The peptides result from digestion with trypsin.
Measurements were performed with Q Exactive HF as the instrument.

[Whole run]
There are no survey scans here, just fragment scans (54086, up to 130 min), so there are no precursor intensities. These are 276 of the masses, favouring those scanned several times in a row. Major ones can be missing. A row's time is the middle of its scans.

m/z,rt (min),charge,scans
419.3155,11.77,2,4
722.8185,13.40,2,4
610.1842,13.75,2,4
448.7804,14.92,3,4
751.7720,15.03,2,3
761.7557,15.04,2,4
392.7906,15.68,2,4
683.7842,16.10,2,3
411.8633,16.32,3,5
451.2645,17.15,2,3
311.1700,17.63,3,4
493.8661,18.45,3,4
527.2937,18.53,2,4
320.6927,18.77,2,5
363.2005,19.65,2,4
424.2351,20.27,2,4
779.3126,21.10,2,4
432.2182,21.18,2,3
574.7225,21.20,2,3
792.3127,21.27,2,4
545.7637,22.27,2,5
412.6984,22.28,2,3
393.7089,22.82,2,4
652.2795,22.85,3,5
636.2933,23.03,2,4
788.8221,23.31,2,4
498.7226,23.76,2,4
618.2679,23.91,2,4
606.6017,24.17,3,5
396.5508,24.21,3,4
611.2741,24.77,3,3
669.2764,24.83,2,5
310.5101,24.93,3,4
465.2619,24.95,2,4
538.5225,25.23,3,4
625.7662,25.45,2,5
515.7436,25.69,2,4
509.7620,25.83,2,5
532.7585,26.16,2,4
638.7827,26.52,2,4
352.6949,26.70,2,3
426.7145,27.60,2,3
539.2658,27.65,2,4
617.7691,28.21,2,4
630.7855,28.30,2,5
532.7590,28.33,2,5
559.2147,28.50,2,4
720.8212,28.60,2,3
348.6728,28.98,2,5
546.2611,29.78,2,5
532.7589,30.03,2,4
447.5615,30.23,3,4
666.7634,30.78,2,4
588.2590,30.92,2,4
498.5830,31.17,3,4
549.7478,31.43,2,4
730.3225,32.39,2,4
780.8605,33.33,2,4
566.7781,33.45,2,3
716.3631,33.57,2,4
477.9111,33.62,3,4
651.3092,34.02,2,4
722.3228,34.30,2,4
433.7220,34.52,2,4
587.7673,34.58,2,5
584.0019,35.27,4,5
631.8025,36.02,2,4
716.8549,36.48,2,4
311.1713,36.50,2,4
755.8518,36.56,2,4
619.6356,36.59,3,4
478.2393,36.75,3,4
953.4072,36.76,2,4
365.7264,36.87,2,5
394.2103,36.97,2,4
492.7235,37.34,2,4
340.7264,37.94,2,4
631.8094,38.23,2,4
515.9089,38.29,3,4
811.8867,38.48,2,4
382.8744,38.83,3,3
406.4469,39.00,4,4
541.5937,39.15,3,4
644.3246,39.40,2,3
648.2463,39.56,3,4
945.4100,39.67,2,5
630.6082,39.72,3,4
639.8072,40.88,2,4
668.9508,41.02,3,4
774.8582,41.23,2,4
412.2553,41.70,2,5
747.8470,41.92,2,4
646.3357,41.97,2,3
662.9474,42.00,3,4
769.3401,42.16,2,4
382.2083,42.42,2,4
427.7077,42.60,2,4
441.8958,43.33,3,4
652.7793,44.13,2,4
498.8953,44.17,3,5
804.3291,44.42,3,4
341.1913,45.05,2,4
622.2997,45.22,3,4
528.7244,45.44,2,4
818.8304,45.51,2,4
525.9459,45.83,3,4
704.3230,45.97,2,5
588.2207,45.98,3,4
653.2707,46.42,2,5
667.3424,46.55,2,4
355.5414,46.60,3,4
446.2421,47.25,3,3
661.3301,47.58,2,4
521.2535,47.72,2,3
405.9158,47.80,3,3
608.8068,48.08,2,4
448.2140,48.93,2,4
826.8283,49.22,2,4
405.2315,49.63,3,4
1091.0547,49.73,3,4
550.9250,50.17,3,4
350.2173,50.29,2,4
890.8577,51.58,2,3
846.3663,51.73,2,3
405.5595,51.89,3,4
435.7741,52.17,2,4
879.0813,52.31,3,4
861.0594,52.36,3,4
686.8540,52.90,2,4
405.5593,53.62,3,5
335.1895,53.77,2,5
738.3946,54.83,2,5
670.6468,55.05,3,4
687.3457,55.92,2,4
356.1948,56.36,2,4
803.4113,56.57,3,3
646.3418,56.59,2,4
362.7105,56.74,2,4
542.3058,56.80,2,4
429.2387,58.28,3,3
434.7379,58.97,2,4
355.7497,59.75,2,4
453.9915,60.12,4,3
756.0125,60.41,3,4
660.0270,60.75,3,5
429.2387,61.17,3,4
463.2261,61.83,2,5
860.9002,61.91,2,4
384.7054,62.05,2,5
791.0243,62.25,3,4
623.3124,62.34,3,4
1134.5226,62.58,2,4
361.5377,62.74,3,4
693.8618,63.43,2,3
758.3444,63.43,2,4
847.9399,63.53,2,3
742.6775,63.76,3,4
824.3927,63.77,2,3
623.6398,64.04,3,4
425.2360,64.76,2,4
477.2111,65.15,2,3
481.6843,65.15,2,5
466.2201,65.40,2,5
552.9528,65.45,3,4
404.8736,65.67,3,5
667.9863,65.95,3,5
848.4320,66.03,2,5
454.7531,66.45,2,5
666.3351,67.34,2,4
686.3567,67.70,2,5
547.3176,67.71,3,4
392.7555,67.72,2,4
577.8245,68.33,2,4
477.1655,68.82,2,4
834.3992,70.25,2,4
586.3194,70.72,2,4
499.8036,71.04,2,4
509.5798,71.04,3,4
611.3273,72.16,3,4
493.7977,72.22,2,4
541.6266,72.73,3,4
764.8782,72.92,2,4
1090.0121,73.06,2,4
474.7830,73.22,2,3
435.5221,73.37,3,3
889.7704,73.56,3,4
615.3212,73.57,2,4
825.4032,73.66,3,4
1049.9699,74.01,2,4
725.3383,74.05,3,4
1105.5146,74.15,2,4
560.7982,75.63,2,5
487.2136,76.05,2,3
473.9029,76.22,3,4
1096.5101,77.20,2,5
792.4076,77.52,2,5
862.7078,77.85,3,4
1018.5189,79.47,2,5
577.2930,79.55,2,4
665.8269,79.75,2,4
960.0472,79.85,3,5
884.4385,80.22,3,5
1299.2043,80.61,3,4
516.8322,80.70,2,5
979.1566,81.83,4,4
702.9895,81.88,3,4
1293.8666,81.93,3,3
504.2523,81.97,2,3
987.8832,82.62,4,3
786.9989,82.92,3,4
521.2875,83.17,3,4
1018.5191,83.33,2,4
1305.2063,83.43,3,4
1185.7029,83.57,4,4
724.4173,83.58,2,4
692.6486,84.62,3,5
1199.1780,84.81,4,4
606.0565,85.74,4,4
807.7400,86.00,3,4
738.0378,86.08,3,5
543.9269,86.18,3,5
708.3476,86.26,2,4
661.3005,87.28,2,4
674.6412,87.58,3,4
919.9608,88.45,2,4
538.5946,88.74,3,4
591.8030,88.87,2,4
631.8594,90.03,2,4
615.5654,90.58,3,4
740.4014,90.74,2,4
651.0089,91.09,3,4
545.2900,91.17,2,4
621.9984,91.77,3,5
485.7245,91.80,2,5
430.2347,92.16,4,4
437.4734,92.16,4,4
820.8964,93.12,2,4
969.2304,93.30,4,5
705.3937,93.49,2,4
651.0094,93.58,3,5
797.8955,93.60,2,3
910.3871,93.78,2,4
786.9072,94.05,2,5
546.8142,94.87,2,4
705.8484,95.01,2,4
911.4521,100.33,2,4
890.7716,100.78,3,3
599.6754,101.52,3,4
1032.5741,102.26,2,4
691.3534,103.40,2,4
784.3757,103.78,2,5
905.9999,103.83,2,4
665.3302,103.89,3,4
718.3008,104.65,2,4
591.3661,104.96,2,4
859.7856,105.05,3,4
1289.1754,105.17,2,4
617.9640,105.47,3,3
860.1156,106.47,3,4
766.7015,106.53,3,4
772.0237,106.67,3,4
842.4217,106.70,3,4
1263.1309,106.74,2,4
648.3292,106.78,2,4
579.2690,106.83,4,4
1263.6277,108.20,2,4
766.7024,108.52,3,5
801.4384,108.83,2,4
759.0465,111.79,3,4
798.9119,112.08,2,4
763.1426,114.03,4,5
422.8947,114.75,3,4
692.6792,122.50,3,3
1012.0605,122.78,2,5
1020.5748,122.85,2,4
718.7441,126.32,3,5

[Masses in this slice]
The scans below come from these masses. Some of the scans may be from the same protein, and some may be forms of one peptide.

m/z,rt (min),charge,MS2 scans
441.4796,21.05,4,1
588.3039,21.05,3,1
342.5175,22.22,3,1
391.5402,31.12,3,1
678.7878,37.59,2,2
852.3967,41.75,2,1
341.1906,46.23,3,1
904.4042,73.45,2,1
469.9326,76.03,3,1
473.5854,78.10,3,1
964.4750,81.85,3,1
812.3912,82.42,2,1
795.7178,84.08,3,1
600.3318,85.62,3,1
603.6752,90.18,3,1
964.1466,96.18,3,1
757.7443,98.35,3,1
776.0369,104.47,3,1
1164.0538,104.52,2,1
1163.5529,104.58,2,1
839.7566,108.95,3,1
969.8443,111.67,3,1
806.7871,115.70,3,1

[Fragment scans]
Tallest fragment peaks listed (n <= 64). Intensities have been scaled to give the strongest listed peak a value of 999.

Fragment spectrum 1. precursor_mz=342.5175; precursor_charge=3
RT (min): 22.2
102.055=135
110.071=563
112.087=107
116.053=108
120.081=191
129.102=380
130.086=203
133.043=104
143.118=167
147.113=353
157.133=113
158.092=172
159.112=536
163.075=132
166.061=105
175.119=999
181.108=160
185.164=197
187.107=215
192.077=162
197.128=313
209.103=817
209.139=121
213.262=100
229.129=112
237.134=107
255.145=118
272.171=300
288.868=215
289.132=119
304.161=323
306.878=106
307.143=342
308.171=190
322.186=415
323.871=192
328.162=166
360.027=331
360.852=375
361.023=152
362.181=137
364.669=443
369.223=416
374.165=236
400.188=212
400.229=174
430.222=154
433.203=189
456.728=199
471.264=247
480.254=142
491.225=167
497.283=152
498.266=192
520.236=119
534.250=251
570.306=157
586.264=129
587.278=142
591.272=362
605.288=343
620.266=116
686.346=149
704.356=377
Peaks accounted for: 175.119: y1; 304.161: y2; 433.203: y3; 534.250: y4; 605.288: y5; 704.356: y6; 456.728: y8++; 322.186: b3; 158.092: y1-NH3; 587.278: y5-H2O; 686.346: y6-H2O; 157.133: a2; 308.171: int. AHV; 102.055: E immonium; 110.071: H immonium; 112.087: R-NH3 immonium
Peptide: LAHVATEER 99%

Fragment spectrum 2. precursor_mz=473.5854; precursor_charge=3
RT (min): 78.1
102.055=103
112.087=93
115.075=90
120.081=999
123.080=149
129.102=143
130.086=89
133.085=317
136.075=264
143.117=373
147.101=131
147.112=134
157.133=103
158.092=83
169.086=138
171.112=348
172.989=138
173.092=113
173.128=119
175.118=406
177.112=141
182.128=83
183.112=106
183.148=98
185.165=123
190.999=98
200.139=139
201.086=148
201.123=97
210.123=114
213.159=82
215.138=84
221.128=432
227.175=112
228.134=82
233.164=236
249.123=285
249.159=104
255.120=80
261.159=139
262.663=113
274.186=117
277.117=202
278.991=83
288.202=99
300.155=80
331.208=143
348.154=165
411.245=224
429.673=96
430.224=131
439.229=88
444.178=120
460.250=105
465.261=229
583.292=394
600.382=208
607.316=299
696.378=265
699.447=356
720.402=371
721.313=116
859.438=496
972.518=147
Peaks accounted for: 175.118: y1; 274.186: y2; 411.245: y3; 583.292: y5; 696.378: y6; 859.438: y7; 430.224: y7++; 972.518: y8; 171.112: b2; 300.155: b3; 158.092: y1-NH3; 143.117: a2; 348.154: int. AEF; 102.055: E immonium; 112.087: R-NH3 immonium; 120.081: F immonium; 136.075: Y immonium
Peptide: VAEFIYLGDHVR 99%

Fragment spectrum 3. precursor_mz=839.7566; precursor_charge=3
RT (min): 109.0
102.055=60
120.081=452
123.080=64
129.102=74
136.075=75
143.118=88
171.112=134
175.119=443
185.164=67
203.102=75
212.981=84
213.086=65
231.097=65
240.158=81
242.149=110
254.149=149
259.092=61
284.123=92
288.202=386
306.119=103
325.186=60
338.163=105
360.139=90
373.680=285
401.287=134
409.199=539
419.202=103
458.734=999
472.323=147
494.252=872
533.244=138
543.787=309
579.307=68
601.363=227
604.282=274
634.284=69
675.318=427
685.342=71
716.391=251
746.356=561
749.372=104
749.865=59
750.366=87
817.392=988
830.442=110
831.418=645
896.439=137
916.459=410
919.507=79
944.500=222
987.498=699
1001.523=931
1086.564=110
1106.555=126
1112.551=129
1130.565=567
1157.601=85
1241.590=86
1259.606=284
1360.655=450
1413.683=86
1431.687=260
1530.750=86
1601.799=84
Peaks accounted for: 175.119: y1; 288.202: y2; 401.287: y3; 472.323: y4; 601.363: y5; 716.391: y6; 831.418: y7; 944.500: y8; 1001.523: y9; 1130.565: y10; 1259.606: y11; 1360.655: y12; 1431.687: y13; 1530.750: y14; 1601.799: y15; 306.119: b3; 419.202: b4; 533.244: b5; 604.282: b6; 675.318: b7; 338.163: b7++; 746.356: b8; 373.680: b8++; 817.392: b9; 409.199: b9++; 916.459: b10; 458.734: b10++; 987.498: b11; 494.252: b11++; 1086.564: b12; 543.787: b12++; 1157.601: b13; 579.307: b13++; 1112.551: y10-H2O; 1241.590: y11-H2O; 1413.683: y13-H2O; 685.342: b15-H2O++; 749.865: b16-H2O++; 143.118: int. AV-CO; 171.112: int. AV; 203.102: int. TE-CO; 213.086: int. TE-H2O; 231.097: int. TE; 242.149: int. AAV; 259.092: int. EE; 360.139: int. TEE; 102.055: E immonium; 750.366: b16-H2O++ 13C
Peptide: HN(-nh3)ALNAAAAVAVATEEGIDDEAILR 65%; or HNALN(-nh3)AAAAVAVATEEGIDDEAILR 5%; or something else 30%
Positional isomers that this scan does not fully resolve.

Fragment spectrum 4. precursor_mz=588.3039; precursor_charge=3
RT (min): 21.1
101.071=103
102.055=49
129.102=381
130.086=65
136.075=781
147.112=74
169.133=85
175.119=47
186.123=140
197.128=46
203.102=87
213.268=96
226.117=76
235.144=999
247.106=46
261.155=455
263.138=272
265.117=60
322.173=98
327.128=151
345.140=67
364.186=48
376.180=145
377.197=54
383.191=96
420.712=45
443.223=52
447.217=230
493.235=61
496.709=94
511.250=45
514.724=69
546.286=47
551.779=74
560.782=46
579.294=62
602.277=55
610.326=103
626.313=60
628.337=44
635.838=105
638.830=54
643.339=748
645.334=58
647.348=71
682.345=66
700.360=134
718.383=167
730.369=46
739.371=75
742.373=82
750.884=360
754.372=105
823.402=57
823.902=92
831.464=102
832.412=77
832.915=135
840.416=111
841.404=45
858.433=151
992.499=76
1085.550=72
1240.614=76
Peaks accounted for: 147.112: y1; 261.155: y2; 376.180: y3; 447.217: y4; 546.286: y5; 643.339: y6; 322.173: y6++; 1085.550: y10; 635.838: y12++; 700.360: y13++; 750.884: y14++; 832.412: y15++; 263.138: b2; 364.186: b3; 992.499: b9; 560.782: b10++; 129.102: y1-H2O; 130.086: y1-NH3; 626.313: y6-NH3; 754.372: y7-NH3; 377.197: y7-H2O++; 742.373: y14-NH3++; 823.402: y15-H2O++; 823.902: y15-NH3++; 551.779: b10-H2O++; 235.144: a2; 169.133: int. PV-CO; 186.123: int. GK; 197.128: int. PV; 226.117: int. QP; 247.106: int. YT-H2O; 265.117: int. YT; 383.191: int. PVAD; 443.223: int. GEKQ; 101.071: Q immonium; 102.055: E immonium; 136.075: Y immonium; 832.915: y15++ 13C
Peptide: VYTEGKGEKQPVADNK 99%

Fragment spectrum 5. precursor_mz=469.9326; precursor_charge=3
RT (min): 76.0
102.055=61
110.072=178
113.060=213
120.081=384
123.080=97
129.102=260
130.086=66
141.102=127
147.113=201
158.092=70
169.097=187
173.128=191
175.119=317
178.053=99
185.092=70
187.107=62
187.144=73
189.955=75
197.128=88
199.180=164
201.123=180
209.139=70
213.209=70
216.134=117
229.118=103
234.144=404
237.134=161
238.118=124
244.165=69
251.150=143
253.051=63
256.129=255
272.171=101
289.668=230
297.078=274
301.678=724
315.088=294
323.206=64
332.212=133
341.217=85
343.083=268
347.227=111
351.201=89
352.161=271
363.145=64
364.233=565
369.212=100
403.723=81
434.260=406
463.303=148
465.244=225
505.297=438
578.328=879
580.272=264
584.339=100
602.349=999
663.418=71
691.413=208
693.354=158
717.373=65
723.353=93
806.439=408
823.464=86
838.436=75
Peaks accounted for: 147.113: y1; 234.144: y2; 347.227: y3; 434.260: y4; 505.297: y5; 602.349: y6; 301.678: y6++; 717.373: y7; 364.233: b3; 463.303: b4; 578.328: b5; 289.668: b5++; 691.413: b6; 806.439: b7; 403.723: b7++; 129.102: y1-H2O; 130.086: y1-NH3; 216.134: y2-H2O; 584.339: y6-H2O; 199.180: a2; 663.418: a6; 141.102: int. PA-CO; 169.097: int. PA; 173.128: int. SI-CO; 201.123: int. SI; 209.139: int. HV-CO; 229.118: int. DI; 237.134: int. HV; 238.118: int. PAS-H2O; 251.150: int. IH; 256.129: int. PAS; 352.161: int. HVD; 369.212: int. PASI; 465.244: int. IHVD; 110.072: H immonium
Peptide: IIHVDIDPASISK 75%; or something else 25%

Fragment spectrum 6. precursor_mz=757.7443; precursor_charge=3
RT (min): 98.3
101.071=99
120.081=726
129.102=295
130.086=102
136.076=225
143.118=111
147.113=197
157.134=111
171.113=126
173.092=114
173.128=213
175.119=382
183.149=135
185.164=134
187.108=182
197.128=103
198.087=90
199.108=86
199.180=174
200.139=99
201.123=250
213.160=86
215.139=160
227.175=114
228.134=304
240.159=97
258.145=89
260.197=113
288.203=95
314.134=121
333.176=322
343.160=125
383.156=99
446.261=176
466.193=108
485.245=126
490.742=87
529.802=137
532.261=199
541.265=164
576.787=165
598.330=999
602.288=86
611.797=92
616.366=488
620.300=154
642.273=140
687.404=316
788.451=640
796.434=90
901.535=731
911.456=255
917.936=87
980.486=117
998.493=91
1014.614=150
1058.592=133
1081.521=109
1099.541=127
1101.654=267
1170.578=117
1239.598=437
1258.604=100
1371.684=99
Peaks accounted for: 147.113: y1; 333.176: y3; 446.261: y4; 616.366: y6; 687.404: y7; 788.451: y8; 901.535: y9; 1014.614: y10; 1101.654: y11; 485.245: b4; 598.330: b5; 796.434: b7; 911.456: b8; 998.493: b9; 1099.541: b10; 1170.578: b11; 130.086: y1-NH3; 258.145: y2-H2O; 980.486: b9-H2O; 490.742: b9-H2O++; 1081.521: b10-H2O; 541.265: b10-H2O++; 576.787: b11-H2O++; 1239.598: b12-H2O; 620.300: b12-H2O++; 129.102: a1; 143.118: int. GL-CO; 171.113: int. GL; 173.092: int. TA; 173.128: int. SI-CO; 197.128: int. LT-H2O; 199.108: int. PT; 199.180: int. IL-CO; 200.139: int. NL-CO; 201.123: int. SI; 215.139: int. LT; 227.175: int. IL; 228.134: int. NL; 314.134: int. PTD; 343.160: int. DNL
Peptide: (fo)-KVDNLPTDSTASILTAGLLGEK 30%; or K(fo)VDNLPTDSTASILTAGLLGEK 25%; or something else 45%
Positional isomers that this scan does not fully resolve.

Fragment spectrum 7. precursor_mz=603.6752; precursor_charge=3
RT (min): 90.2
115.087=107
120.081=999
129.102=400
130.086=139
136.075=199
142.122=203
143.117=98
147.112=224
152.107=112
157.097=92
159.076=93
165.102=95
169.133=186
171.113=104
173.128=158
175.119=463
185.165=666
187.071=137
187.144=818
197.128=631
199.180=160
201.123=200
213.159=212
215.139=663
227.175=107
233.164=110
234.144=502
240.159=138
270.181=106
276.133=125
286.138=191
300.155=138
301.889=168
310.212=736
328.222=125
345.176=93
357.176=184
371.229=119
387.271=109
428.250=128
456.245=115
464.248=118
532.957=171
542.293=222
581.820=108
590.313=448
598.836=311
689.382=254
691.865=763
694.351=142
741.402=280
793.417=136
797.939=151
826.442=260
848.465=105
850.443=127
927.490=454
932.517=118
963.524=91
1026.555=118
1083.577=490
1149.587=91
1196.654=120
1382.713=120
Peaks accounted for: 147.112: y1; 234.144: y2; 590.313: y6; 689.382: y7; 826.442: y8; 927.490: y9; 464.248: y9++; 1026.555: y10; 1083.577: y11; 542.293: y11++; 1196.654: y12; 598.836: y12++; 1382.713: y14; 691.865: y14++; 741.402: y15++; 797.939: y16++; 848.465: y17++; 215.139: b2; 328.222: b3; 129.102: y1-H2O; 130.086: y1-NH3; 345.176: y3-H2O; 197.128: b2-H2O; 310.212: b3-H2O; 187.144: a2; 143.117: int. IG-CO; 157.097: int. VG; 159.076: int. GE-CO; 171.113: int. IG; 173.128: int. VT-CO; 185.165: int. LV-CO; 187.071: int. GE; 201.123: int. VT; 213.159: int. LV; 270.181: int. LVG; 286.138: int. VGE; 300.155: int. GEI; 357.176: int. GEIG; 371.229: int. TLVG
Peptide: LTLVGEIGVTHVGGLESK 75%; or something else 25%

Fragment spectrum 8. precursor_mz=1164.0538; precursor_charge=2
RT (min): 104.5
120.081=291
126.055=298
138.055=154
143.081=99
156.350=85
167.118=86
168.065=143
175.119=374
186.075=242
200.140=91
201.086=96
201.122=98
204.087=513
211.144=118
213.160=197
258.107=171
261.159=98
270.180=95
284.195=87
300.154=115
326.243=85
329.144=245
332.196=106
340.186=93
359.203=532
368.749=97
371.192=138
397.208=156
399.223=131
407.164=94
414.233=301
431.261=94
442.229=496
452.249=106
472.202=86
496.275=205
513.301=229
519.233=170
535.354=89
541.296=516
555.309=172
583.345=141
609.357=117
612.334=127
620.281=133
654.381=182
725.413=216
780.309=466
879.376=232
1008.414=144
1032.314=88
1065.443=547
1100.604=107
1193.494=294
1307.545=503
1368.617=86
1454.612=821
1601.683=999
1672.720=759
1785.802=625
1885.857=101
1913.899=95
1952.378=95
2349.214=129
Peaks accounted for: 175.119: y1; 359.203: y3; 519.233: y4; 620.281: y5; 780.309: y6; 879.376: y7; 1008.414: y8; 1065.443: y9; 1193.494: y10; 1307.545: y11; 1454.612: y12; 1601.683: y13; 1672.720: y14; 1785.802: y15; 143.081: b2; 329.144: b4; 442.229: b5; 541.296: b6; 654.381: b7; 725.413: b8; 414.233: a5; 513.301: a6; 201.086: int. AE; 213.160: int. LV; 258.107: int. AEG; 270.180: int. GLV; 284.195: int. VLA; 300.154: int. EGL; 326.243: int. LVL; 332.196: int. LAF; 371.192: int. AEGL; 399.223: int. EGLV; 431.261: int. VLAF; 120.081: F immonium
Peptide: AAEGLVLAFFNQGEVC(cam)TC(cam)PSR as its M+1 isotope 99%

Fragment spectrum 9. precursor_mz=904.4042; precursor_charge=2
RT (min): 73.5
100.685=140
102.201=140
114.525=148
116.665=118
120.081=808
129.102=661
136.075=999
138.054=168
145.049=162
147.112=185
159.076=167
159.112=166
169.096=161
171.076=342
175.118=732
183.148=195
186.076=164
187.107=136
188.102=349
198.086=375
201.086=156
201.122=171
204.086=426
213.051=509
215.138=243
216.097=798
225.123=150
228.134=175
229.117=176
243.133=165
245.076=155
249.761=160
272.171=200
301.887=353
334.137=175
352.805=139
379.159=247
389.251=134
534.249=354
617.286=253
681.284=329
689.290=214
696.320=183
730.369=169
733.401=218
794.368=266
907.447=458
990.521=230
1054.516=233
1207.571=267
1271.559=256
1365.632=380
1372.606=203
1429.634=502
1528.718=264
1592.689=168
Peaks accounted for: 147.112: y1; 534.249: y5; 681.284: y6; 794.368: y7; 907.447: y8; 1054.516: y9; 1271.559: y11; 1372.606: y12; 1429.634: y13; 1592.689: y14; 216.097: b2; 379.159: b3; 129.102: y1-H2O; 617.286: y6-CH4SO; 730.369: y7-CH4SO; 990.521: y9-CH4SO; 1207.571: y11-CH4SO; 1365.632: y13-CH4SO; 198.086: b2-H2O; 188.102: a2; 159.076: int. GT; 120.081: F immonium; 136.075: Y immonium
Peptide: NTYGTGC(cam)FLLM(ox)NTGDK 99%

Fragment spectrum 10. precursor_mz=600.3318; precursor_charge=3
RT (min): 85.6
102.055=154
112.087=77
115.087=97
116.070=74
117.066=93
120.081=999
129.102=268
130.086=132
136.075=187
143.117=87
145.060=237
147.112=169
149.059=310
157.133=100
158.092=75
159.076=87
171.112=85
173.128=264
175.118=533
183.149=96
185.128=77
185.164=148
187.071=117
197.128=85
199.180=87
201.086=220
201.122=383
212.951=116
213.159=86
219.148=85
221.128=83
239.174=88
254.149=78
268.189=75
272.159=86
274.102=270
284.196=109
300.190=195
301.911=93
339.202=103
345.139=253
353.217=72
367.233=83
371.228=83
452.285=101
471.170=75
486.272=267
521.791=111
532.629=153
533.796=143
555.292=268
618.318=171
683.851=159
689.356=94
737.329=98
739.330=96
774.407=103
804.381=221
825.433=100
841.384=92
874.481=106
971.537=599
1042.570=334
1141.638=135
Peaks accounted for: 147.112: y1; 874.481: y7; 971.537: y8; 486.272: y8++; 1042.570: y9; 521.791: y9++; 1141.638: y10; 145.060: b2; 274.102: b3; 345.139: b4; 129.102: y1-H2O; 130.086: y1-NH3; 371.228: y6-H2O++; 117.066: a2; 254.149: int. AIS-H2O; 272.159: int. AIS; 284.196: int. LVA; 300.190: int. SLV; 471.170: int. PDEE; 102.055: E immonium
Peptide: SGEAISLVAPDEEKLLK 99%

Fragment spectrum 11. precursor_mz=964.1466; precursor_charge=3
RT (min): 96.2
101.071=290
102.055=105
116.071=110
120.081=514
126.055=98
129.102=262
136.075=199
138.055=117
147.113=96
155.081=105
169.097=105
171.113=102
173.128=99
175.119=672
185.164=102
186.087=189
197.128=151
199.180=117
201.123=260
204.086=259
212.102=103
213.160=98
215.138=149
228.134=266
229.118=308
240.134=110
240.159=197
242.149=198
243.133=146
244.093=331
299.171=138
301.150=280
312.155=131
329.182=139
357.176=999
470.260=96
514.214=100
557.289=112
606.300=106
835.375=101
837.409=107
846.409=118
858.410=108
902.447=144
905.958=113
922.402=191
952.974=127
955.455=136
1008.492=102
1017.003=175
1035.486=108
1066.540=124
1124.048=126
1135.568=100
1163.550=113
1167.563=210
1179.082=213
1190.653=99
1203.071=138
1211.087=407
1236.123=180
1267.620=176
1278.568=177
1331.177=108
Peaks accounted for: 175.119: y1; 606.300: y5; 835.375: y7; 922.402: y8; 1035.486: y9; 1163.550: y10; 1278.568: y11; 902.447: y16++; 952.974: y17++; 1017.003: y18++; 1066.540: y19++; 1124.048: y20++; 1167.563: y21++; 1211.087: y22++; 1267.620: y23++; 229.118: b2; 357.176: b3; 470.260: b4; 557.289: b5; 858.410: b8; 837.409: y15-NH3++; 1008.492: y18-NH3++; 1135.568: y21-CH4SO++; 1179.082: y22-CH4SO++; 201.123: a2; 329.182: a3; 186.087: int. NA; 197.128: int. TL-H2O; 215.138: int. TL; 228.134: int. VQ; 242.149: int. QL; 244.093: int. DQ; 299.171: int. LNA; 101.071: Q immonium
Peptide: IDQLSSDVQTLNAKVDQLSNDVNAM(ox)R 99%

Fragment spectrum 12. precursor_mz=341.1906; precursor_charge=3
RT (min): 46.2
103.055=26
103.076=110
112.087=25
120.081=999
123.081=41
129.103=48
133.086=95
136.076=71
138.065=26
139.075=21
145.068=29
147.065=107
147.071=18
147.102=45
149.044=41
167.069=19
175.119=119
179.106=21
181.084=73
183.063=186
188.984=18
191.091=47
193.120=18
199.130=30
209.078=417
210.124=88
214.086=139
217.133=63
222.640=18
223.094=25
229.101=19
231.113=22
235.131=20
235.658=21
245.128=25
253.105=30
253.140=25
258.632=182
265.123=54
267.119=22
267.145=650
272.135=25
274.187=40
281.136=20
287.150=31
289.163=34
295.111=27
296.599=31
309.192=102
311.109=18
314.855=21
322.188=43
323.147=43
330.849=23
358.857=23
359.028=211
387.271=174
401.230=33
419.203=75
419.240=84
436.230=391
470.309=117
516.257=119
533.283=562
Peaks accounted for: 175.119: y1; 419.240: y3; 210.124: y3++; 533.283: y4; 267.145: y4++; 401.230: b3; 516.257: y4-NH3; 258.632: y4-NH3++; 112.087: R-NH3 immonium
Peptide: RMISNMLR as its M+1 isotope 40%; or something else 60%

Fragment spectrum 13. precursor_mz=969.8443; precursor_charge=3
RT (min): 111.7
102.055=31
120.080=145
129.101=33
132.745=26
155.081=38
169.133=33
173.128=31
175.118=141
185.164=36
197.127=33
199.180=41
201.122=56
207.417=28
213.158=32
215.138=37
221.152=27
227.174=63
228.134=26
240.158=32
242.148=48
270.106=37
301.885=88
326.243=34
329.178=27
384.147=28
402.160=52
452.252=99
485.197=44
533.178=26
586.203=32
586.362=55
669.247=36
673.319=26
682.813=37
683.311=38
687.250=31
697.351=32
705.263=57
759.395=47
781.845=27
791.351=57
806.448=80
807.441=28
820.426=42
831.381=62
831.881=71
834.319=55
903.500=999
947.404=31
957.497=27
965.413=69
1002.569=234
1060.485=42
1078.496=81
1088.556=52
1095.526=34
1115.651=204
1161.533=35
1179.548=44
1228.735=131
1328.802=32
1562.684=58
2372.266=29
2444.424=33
Peaks accounted for: 175.118: y1; 586.362: y6; 806.448: y8; 903.500: y9; 452.252: y9++; 1002.569: y10; 1115.651: y11; 1228.735: y12; 533.178: b6; 705.263: b8; 965.413: b10; 1078.496: b11; 1179.548: b12; 586.203: b7-H2O; 687.250: b8-H2O; 834.319: b9-H2O; 947.404: b10-H2O; 1060.485: b11-H2O; 1161.533: b12-H2O; 1562.684: b16-H2O; 155.081: int. PG; 169.133: int. VP-CO; 173.128: int. TV-CO; 185.164: int. VI-CO; 197.127: int. VP; 199.180: int. LL-CO; 201.122: int. TV; 213.158: int. VI; 215.138: int. LT; 227.174: int. LL; 242.148: int. GLA; 326.243: int. VII; 329.178: int. LTN; 402.160: int. TNAD; 120.080: F immonium
Peptide: SGSADDATFLLTNADTVIIVPGYGLAVAR 90%

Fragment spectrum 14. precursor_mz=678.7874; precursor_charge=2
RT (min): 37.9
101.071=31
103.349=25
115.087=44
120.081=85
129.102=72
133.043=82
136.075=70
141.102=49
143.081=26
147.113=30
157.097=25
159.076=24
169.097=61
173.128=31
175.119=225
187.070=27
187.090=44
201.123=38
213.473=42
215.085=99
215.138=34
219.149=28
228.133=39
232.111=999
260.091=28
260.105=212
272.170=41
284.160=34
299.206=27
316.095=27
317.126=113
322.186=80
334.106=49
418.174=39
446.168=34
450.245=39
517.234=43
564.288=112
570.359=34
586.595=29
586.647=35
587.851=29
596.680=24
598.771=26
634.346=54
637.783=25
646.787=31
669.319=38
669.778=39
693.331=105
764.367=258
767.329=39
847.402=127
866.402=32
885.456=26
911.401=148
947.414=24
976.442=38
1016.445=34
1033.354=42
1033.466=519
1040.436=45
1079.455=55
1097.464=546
Peaks accounted for: 175.119: y1; 322.186: y2; 450.245: y3; 564.288: y4; 693.331: y5; 764.367: y6; 911.401: y7; 1040.436: y8; 1097.464: y9; 598.771: y10++; 260.105: b2; 317.126: b3; 446.168: b4; 847.402: y7-CH4SO; 976.442: y8-CH4SO; 1033.466: y9-CH4SO; 1079.455: y9-H2O; 133.043: a1; 232.111: a2; 418.174: a4; 646.787: precursor-CH4SO++; 669.778: precursor-H2O++; 129.102: int. VG-CO; 157.097: int. VG; 159.076: int. GE-CO; 187.070: int. GE; 316.095: int. GEM(ox)-H2O; 334.106: int. GEM(ox); 101.071: Q immonium; 120.081: F immonium
Peptide: C(cam)VGEM(ox)AENQFR 99%

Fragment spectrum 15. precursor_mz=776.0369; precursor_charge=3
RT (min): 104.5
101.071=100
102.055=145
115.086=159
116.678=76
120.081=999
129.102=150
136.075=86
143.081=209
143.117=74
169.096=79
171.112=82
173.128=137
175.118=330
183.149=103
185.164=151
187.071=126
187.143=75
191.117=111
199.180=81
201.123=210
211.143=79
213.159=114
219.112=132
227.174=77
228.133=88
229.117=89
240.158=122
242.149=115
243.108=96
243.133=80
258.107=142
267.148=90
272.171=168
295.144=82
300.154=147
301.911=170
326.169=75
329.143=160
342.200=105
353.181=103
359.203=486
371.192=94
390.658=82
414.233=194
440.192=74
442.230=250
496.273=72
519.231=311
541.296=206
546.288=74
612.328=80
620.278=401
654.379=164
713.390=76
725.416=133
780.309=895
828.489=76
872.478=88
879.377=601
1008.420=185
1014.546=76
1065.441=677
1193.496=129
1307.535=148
Peaks accounted for: 175.118: y1; 359.203: y3; 519.231: y4; 620.278: y5; 780.309: y6; 390.658: y6++; 879.377: y7; 440.192: y7++; 1008.420: y8; 1065.441: y9; 1193.496: y10; 1307.535: y11; 143.081: b2; 329.143: b4; 442.230: b5; 541.296: b6; 654.379: b7; 725.416: b8; 872.478: b9; 115.086: a2; 414.233: a5; 143.117: int. GL-CO; 171.112: int. GL; 185.164: int. LV-CO; 187.071: int. EG; 191.117: int. AF-CO; 201.123: int. EV-CO; 213.159: int. LV; 219.112: int. AF; 229.117: int. EV; 243.108: int. NQ; 258.107: int. AEG; 267.148: int. FF-CO; 295.144: int. FF; 300.154: int. EGL; 371.192: int. AEGL; 101.071: Q immonium; 102.055: E immonium; 120.081: F immonium
Peptide: AAEGLVLAFFNQGEVC(cam)TC(cam)PSR 99%

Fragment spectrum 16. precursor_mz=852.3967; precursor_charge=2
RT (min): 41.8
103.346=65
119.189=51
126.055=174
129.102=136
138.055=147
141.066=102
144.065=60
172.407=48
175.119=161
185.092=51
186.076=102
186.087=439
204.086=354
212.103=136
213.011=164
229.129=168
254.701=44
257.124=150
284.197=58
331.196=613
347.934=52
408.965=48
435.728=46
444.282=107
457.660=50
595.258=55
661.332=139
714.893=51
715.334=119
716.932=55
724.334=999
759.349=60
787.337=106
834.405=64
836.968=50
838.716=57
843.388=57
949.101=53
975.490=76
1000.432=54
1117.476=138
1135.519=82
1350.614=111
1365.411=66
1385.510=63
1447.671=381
Peaks accounted for: 331.196: y3; 444.282: y4; 661.332: y6; 975.490: y9; 1135.519: y10; 1350.614: y13; 1447.671: y14; 724.334: y14++; 186.087: b3; 257.124: b4; 129.102: y1-H2O; 715.334: y14-H2O++; 229.129: a4; 843.388: precursor-H2O++; 185.092: int. PS; 212.103: int. PGG
Peptide: GGAAPGGTC(cam)TNVGC(cam)IPSK 90%

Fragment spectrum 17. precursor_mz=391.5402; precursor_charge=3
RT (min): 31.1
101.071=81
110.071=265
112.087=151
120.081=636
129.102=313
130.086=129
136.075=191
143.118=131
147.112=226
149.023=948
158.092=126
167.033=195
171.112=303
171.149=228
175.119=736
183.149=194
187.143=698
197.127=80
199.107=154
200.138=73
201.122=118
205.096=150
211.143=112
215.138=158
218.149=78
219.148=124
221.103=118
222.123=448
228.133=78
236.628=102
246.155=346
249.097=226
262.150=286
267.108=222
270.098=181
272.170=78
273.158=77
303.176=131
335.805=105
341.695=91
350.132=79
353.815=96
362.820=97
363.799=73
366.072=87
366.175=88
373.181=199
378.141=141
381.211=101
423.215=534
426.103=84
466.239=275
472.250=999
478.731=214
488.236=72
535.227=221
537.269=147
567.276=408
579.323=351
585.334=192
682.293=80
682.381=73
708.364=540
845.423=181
Peaks accounted for: 175.119: y1; 303.176: y2; 466.239: y3; 579.323: y4; 708.364: y5; 845.423: y6; 423.215: y6++; 537.269: y8++; 158.092: y1-NH3; 478.731: y7-H2O++; 171.149: a2; 366.175: int. VEH; 101.071: Q immonium; 110.071: H immonium; 112.087: R-NH3 immonium; 136.075: Y immonium
Peptide: VVEHELYQR 99%

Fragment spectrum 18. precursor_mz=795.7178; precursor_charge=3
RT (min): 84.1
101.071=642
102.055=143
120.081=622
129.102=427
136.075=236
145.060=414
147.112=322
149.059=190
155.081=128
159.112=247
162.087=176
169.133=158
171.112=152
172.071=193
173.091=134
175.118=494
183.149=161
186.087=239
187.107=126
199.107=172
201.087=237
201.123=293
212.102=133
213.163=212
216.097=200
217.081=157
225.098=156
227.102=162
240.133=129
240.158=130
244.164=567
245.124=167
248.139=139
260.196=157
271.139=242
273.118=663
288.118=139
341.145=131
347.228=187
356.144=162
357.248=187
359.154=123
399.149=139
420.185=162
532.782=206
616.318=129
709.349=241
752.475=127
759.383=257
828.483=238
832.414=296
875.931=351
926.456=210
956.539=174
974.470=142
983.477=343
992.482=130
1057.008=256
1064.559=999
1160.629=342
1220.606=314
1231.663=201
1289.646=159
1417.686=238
Peaks accounted for: 147.112: y1; 260.196: y2; 347.228: y3; 1064.559: y9; 532.782: y9++; 1417.686: y12; 709.349: y12++; 832.414: y14++; 875.931: y15++; 926.456: y16++; 983.477: y17++; 1057.008: y18++; 145.060: b2; 273.118: b3; 420.185: b4; 129.102: y1-H2O; 974.470: y17-H2O++; 245.124: a3; 101.071: Q immonium; 102.055: E immonium; 120.081: F immonium; 136.075: Y immonium
Peptide: SGQFNTSFVESHPELTNYSIK 99%

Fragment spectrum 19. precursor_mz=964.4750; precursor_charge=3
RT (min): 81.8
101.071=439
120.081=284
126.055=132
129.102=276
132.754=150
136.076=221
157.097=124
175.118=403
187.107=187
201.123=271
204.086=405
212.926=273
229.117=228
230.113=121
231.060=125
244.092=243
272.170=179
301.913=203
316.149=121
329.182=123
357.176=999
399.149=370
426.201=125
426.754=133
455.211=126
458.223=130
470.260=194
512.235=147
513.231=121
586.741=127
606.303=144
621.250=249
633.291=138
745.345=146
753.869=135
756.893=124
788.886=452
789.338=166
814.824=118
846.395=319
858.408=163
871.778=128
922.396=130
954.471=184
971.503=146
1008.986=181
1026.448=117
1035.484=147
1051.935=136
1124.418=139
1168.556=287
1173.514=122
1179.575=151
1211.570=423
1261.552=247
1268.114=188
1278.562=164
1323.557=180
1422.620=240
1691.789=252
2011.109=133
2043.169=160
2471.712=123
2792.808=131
Compared with scan 11, this peptide measures about 0.99 Da heavier. Shared peaks include scan 11's b3, b4, b8, y1, y5, y8, y9 and y11. Shifted by that mass, divided by the ion's charge: scan 11's y22++ to 1211.570, y23++ to 1268.114.
Peaks accounted for: 175.118: y1; 606.303: y5; 922.396: y8; 1035.484: y9; 1278.562: y11; 788.886: y14++; 1691.789: y15; 846.395: y15++; 1211.570: y22++; 1268.114: y23++; 229.117: b2; 357.176: b3; 470.260: b4; 858.408: b8; 1261.552: y11-NH3; 756.893: y14-CH4SO++; 1008.986: y18-NH3++; 1179.575: y22-CH4SO++; 201.123: a2; 329.182: a3; 458.223: int. QTLN(deam); 101.071: Q immonium
Peptide: IDQLSSDVQTLN(deam)AKVDQLSNDVNAM(ox)R 90%

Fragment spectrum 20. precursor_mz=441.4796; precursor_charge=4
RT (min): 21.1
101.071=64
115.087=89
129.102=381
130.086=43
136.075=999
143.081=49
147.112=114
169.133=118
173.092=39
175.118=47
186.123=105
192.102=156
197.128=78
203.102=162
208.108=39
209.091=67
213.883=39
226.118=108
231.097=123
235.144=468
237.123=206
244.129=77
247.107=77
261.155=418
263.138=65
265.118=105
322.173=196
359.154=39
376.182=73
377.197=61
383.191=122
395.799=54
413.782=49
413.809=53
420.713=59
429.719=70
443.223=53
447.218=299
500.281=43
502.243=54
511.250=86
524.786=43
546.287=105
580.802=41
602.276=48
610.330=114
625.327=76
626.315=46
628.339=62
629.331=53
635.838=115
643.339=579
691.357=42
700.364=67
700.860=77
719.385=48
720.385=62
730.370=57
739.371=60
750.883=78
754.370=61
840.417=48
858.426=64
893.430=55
Same neutral mass as scan 4, in a different charge state and at about the same time. Shared peaks include scan 4's y3, y4, y5, y6, y6++, y12++, y13++ and y14++.
Peaks accounted for: 147.112: y1; 261.155: y2; 376.182: y3; 447.218: y4; 546.287: y5; 643.339: y6; 322.173: y6++; 635.838: y12++; 700.364: y13++; 750.883: y14++; 263.138: b2; 129.102: y1-H2O; 130.086: y1-NH3; 244.129: y2-NH3; 359.154: y3-NH3; 625.327: y6-H2O; 626.315: y6-NH3; 754.370: y7-NH3; 377.197: y7-H2O++; 691.357: y13-H2O++; 235.144: a2; 169.133: int. PV-CO; 186.123: int. GK; 197.128: int. PV; 203.102: int. TE-CO; 226.118: int. QP; 231.097: int. TE; 237.123: int. YT-CO; 247.107: int. YT-H2O; 265.118: int. YT; 383.191: int. PVAD; 443.223: int. GEKQ; 101.071: Q immonium; 136.075: Y immonium; 700.860: y13++ 13C
Peptide: VYTEGKGEKQPVADNK 99%

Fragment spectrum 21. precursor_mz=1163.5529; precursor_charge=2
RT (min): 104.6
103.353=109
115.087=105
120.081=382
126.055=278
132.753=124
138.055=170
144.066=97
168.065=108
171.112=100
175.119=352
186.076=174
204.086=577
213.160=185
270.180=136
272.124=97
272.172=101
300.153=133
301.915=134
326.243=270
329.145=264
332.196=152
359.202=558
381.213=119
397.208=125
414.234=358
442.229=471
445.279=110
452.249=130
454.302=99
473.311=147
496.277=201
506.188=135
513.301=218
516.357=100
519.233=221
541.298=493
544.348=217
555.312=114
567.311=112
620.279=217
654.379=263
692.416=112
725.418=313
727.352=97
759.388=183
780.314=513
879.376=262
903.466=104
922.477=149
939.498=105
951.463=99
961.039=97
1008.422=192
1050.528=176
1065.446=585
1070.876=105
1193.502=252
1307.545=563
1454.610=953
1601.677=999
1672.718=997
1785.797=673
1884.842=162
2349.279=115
Same neutral mass as scan 15, in a different charge state and at about the same time. Recurring here: that scan's y4, y5, y6, y7, y8, y9, y10 and y11.
Peaks accounted for: 175.119: y1; 359.202: y3; 519.233: y4; 620.279: y5; 780.314: y6; 879.376: y7; 1008.422: y8; 1065.446: y9; 1193.502: y10; 1307.545: y11; 1454.610: y12; 1601.677: y13; 1672.718: y14; 1785.797: y15; 272.124: b3; 329.145: b4; 442.229: b5; 541.298: b6; 654.379: b7; 725.418: b8; 115.087: a2; 414.234: a5; 513.301: a6; 171.112: int. GL; 213.160: int. LV; 270.180: int. GLV; 300.153: int. EGL; 326.243: int. LVL; 332.196: int. LAF; 120.081: F immonium
Peptide: AAEGLVLAFFNQGEVC(cam)TC(cam)PSR 99%

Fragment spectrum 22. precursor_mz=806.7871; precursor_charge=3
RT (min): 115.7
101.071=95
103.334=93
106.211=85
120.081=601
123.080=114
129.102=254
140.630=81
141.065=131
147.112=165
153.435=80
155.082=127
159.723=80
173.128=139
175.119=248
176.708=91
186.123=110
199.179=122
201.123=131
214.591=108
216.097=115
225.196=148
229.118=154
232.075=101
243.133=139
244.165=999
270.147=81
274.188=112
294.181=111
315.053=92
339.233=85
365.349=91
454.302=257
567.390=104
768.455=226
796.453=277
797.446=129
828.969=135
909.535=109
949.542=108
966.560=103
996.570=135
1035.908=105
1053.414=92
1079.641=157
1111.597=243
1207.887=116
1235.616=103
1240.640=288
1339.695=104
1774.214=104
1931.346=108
Peaks accounted for: 147.112: y1; 244.165: y2; 454.302: y4; 567.390: y5; 796.453: y7; 909.535: y8; 996.570: y9; 1111.597: y10; 1240.640: y11; 1339.695: y12; 186.123: b2; 768.455: b8; 966.560: b10; 1079.641: b11; 129.102: y1-H2O; 949.542: b10-NH3; 173.128: int. SL-CO; 201.123: int. SL; 229.118: int. VE; 270.147: int. PTA
Peptide: GKPTASLLPTIVEDSLNDLPIPK 99%

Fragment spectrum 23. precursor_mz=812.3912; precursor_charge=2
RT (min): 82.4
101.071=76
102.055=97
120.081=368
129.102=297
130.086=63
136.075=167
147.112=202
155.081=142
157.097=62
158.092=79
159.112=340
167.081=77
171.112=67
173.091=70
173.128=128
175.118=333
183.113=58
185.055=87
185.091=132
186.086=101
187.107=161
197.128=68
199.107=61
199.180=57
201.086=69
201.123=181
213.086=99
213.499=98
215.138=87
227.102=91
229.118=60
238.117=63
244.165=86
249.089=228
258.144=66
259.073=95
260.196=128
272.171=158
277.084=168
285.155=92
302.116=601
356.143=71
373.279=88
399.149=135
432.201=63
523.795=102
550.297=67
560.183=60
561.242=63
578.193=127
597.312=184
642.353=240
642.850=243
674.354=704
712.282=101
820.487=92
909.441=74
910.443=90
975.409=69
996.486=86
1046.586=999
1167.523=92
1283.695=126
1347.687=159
Peaks accounted for: 147.112: y1; 260.196: y2; 373.279: y3; 820.487: y7; 1046.586: y9; 523.795: y9++; 597.312: y10++; 1347.687: y12; 674.354: y12++; 277.084: b2; 578.193: b5; 129.102: y1-H2O; 130.086: y1-NH3; 1283.695: y12-CH4SO; 642.353: y12-CH4SO++; 213.086: b2-CH4SO; 259.073: b2-H2O; 560.183: b5-H2O; 249.089: a2; 302.116: int. PGM(ox); 102.055: E immonium; 120.081: F immonium; 642.850: y12-CH4SO++ 13C
Peptide: M(ox)EPGM(ox)PESFNVLIK 50%; or M(ox)EPGM(ox)PESFNVLLK 50%
Mass alone cannot separate the I and L versions.

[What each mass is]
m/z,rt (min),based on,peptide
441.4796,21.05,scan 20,VYTEGKGEKQPVADNK
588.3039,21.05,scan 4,VYTEGKGEKQPVADNK
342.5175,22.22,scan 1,LAHVATEER
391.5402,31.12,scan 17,VVEHELYQR
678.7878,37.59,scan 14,C(cam)VGEM(ox)AENQFR
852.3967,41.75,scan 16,GGAAPGGTC(cam)TNVGC(cam)IPSK
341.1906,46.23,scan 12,RMISNMLR as its M+1 isotope (only a guess)
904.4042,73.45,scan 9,NTYGTGC(cam)FLLM(ox)NTGDK
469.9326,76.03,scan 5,IIHVDIDPASISK (uncertain)
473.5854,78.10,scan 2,VAEFIYLGDHVR
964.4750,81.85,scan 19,IDQLSSDVQTLN(deam)AKVDQLSNDVNAM(ox)R
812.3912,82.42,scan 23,M(ox)EPGM(ox)PESFNVLIK (I or L uncertain)
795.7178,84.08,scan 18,SGQFNTSFVESHPELTNYSIK
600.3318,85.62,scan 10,SGEAISLVAPDEEKLLK
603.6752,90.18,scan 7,LTLVGEIGVTHVGGLESK (uncertain)
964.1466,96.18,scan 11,IDQLSSDVQTLNAKVDQLSNDVNAM(ox)R
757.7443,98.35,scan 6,(fo)-KVDNLPTDSTASILTAGLLGEK (only a guess)
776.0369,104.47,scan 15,AAEGLVLAFFNQGEVC(cam)TC(cam)PSR
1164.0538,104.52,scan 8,AAEGLVLAFFNQGEVC(cam)TC(cam)PSR as its M+1 isotope
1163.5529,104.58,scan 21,AAEGLVLAFFNQGEVC(cam)TC(cam)PSR
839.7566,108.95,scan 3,HN(-nh3)ALNAAAAVAVATEEGIDDEAILR (uncertain)
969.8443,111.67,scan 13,SGSADDATFLLTNADTVIIVPGYGLAVAR
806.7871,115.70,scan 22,GKPTASLLPTIVEDSLNDLPIPK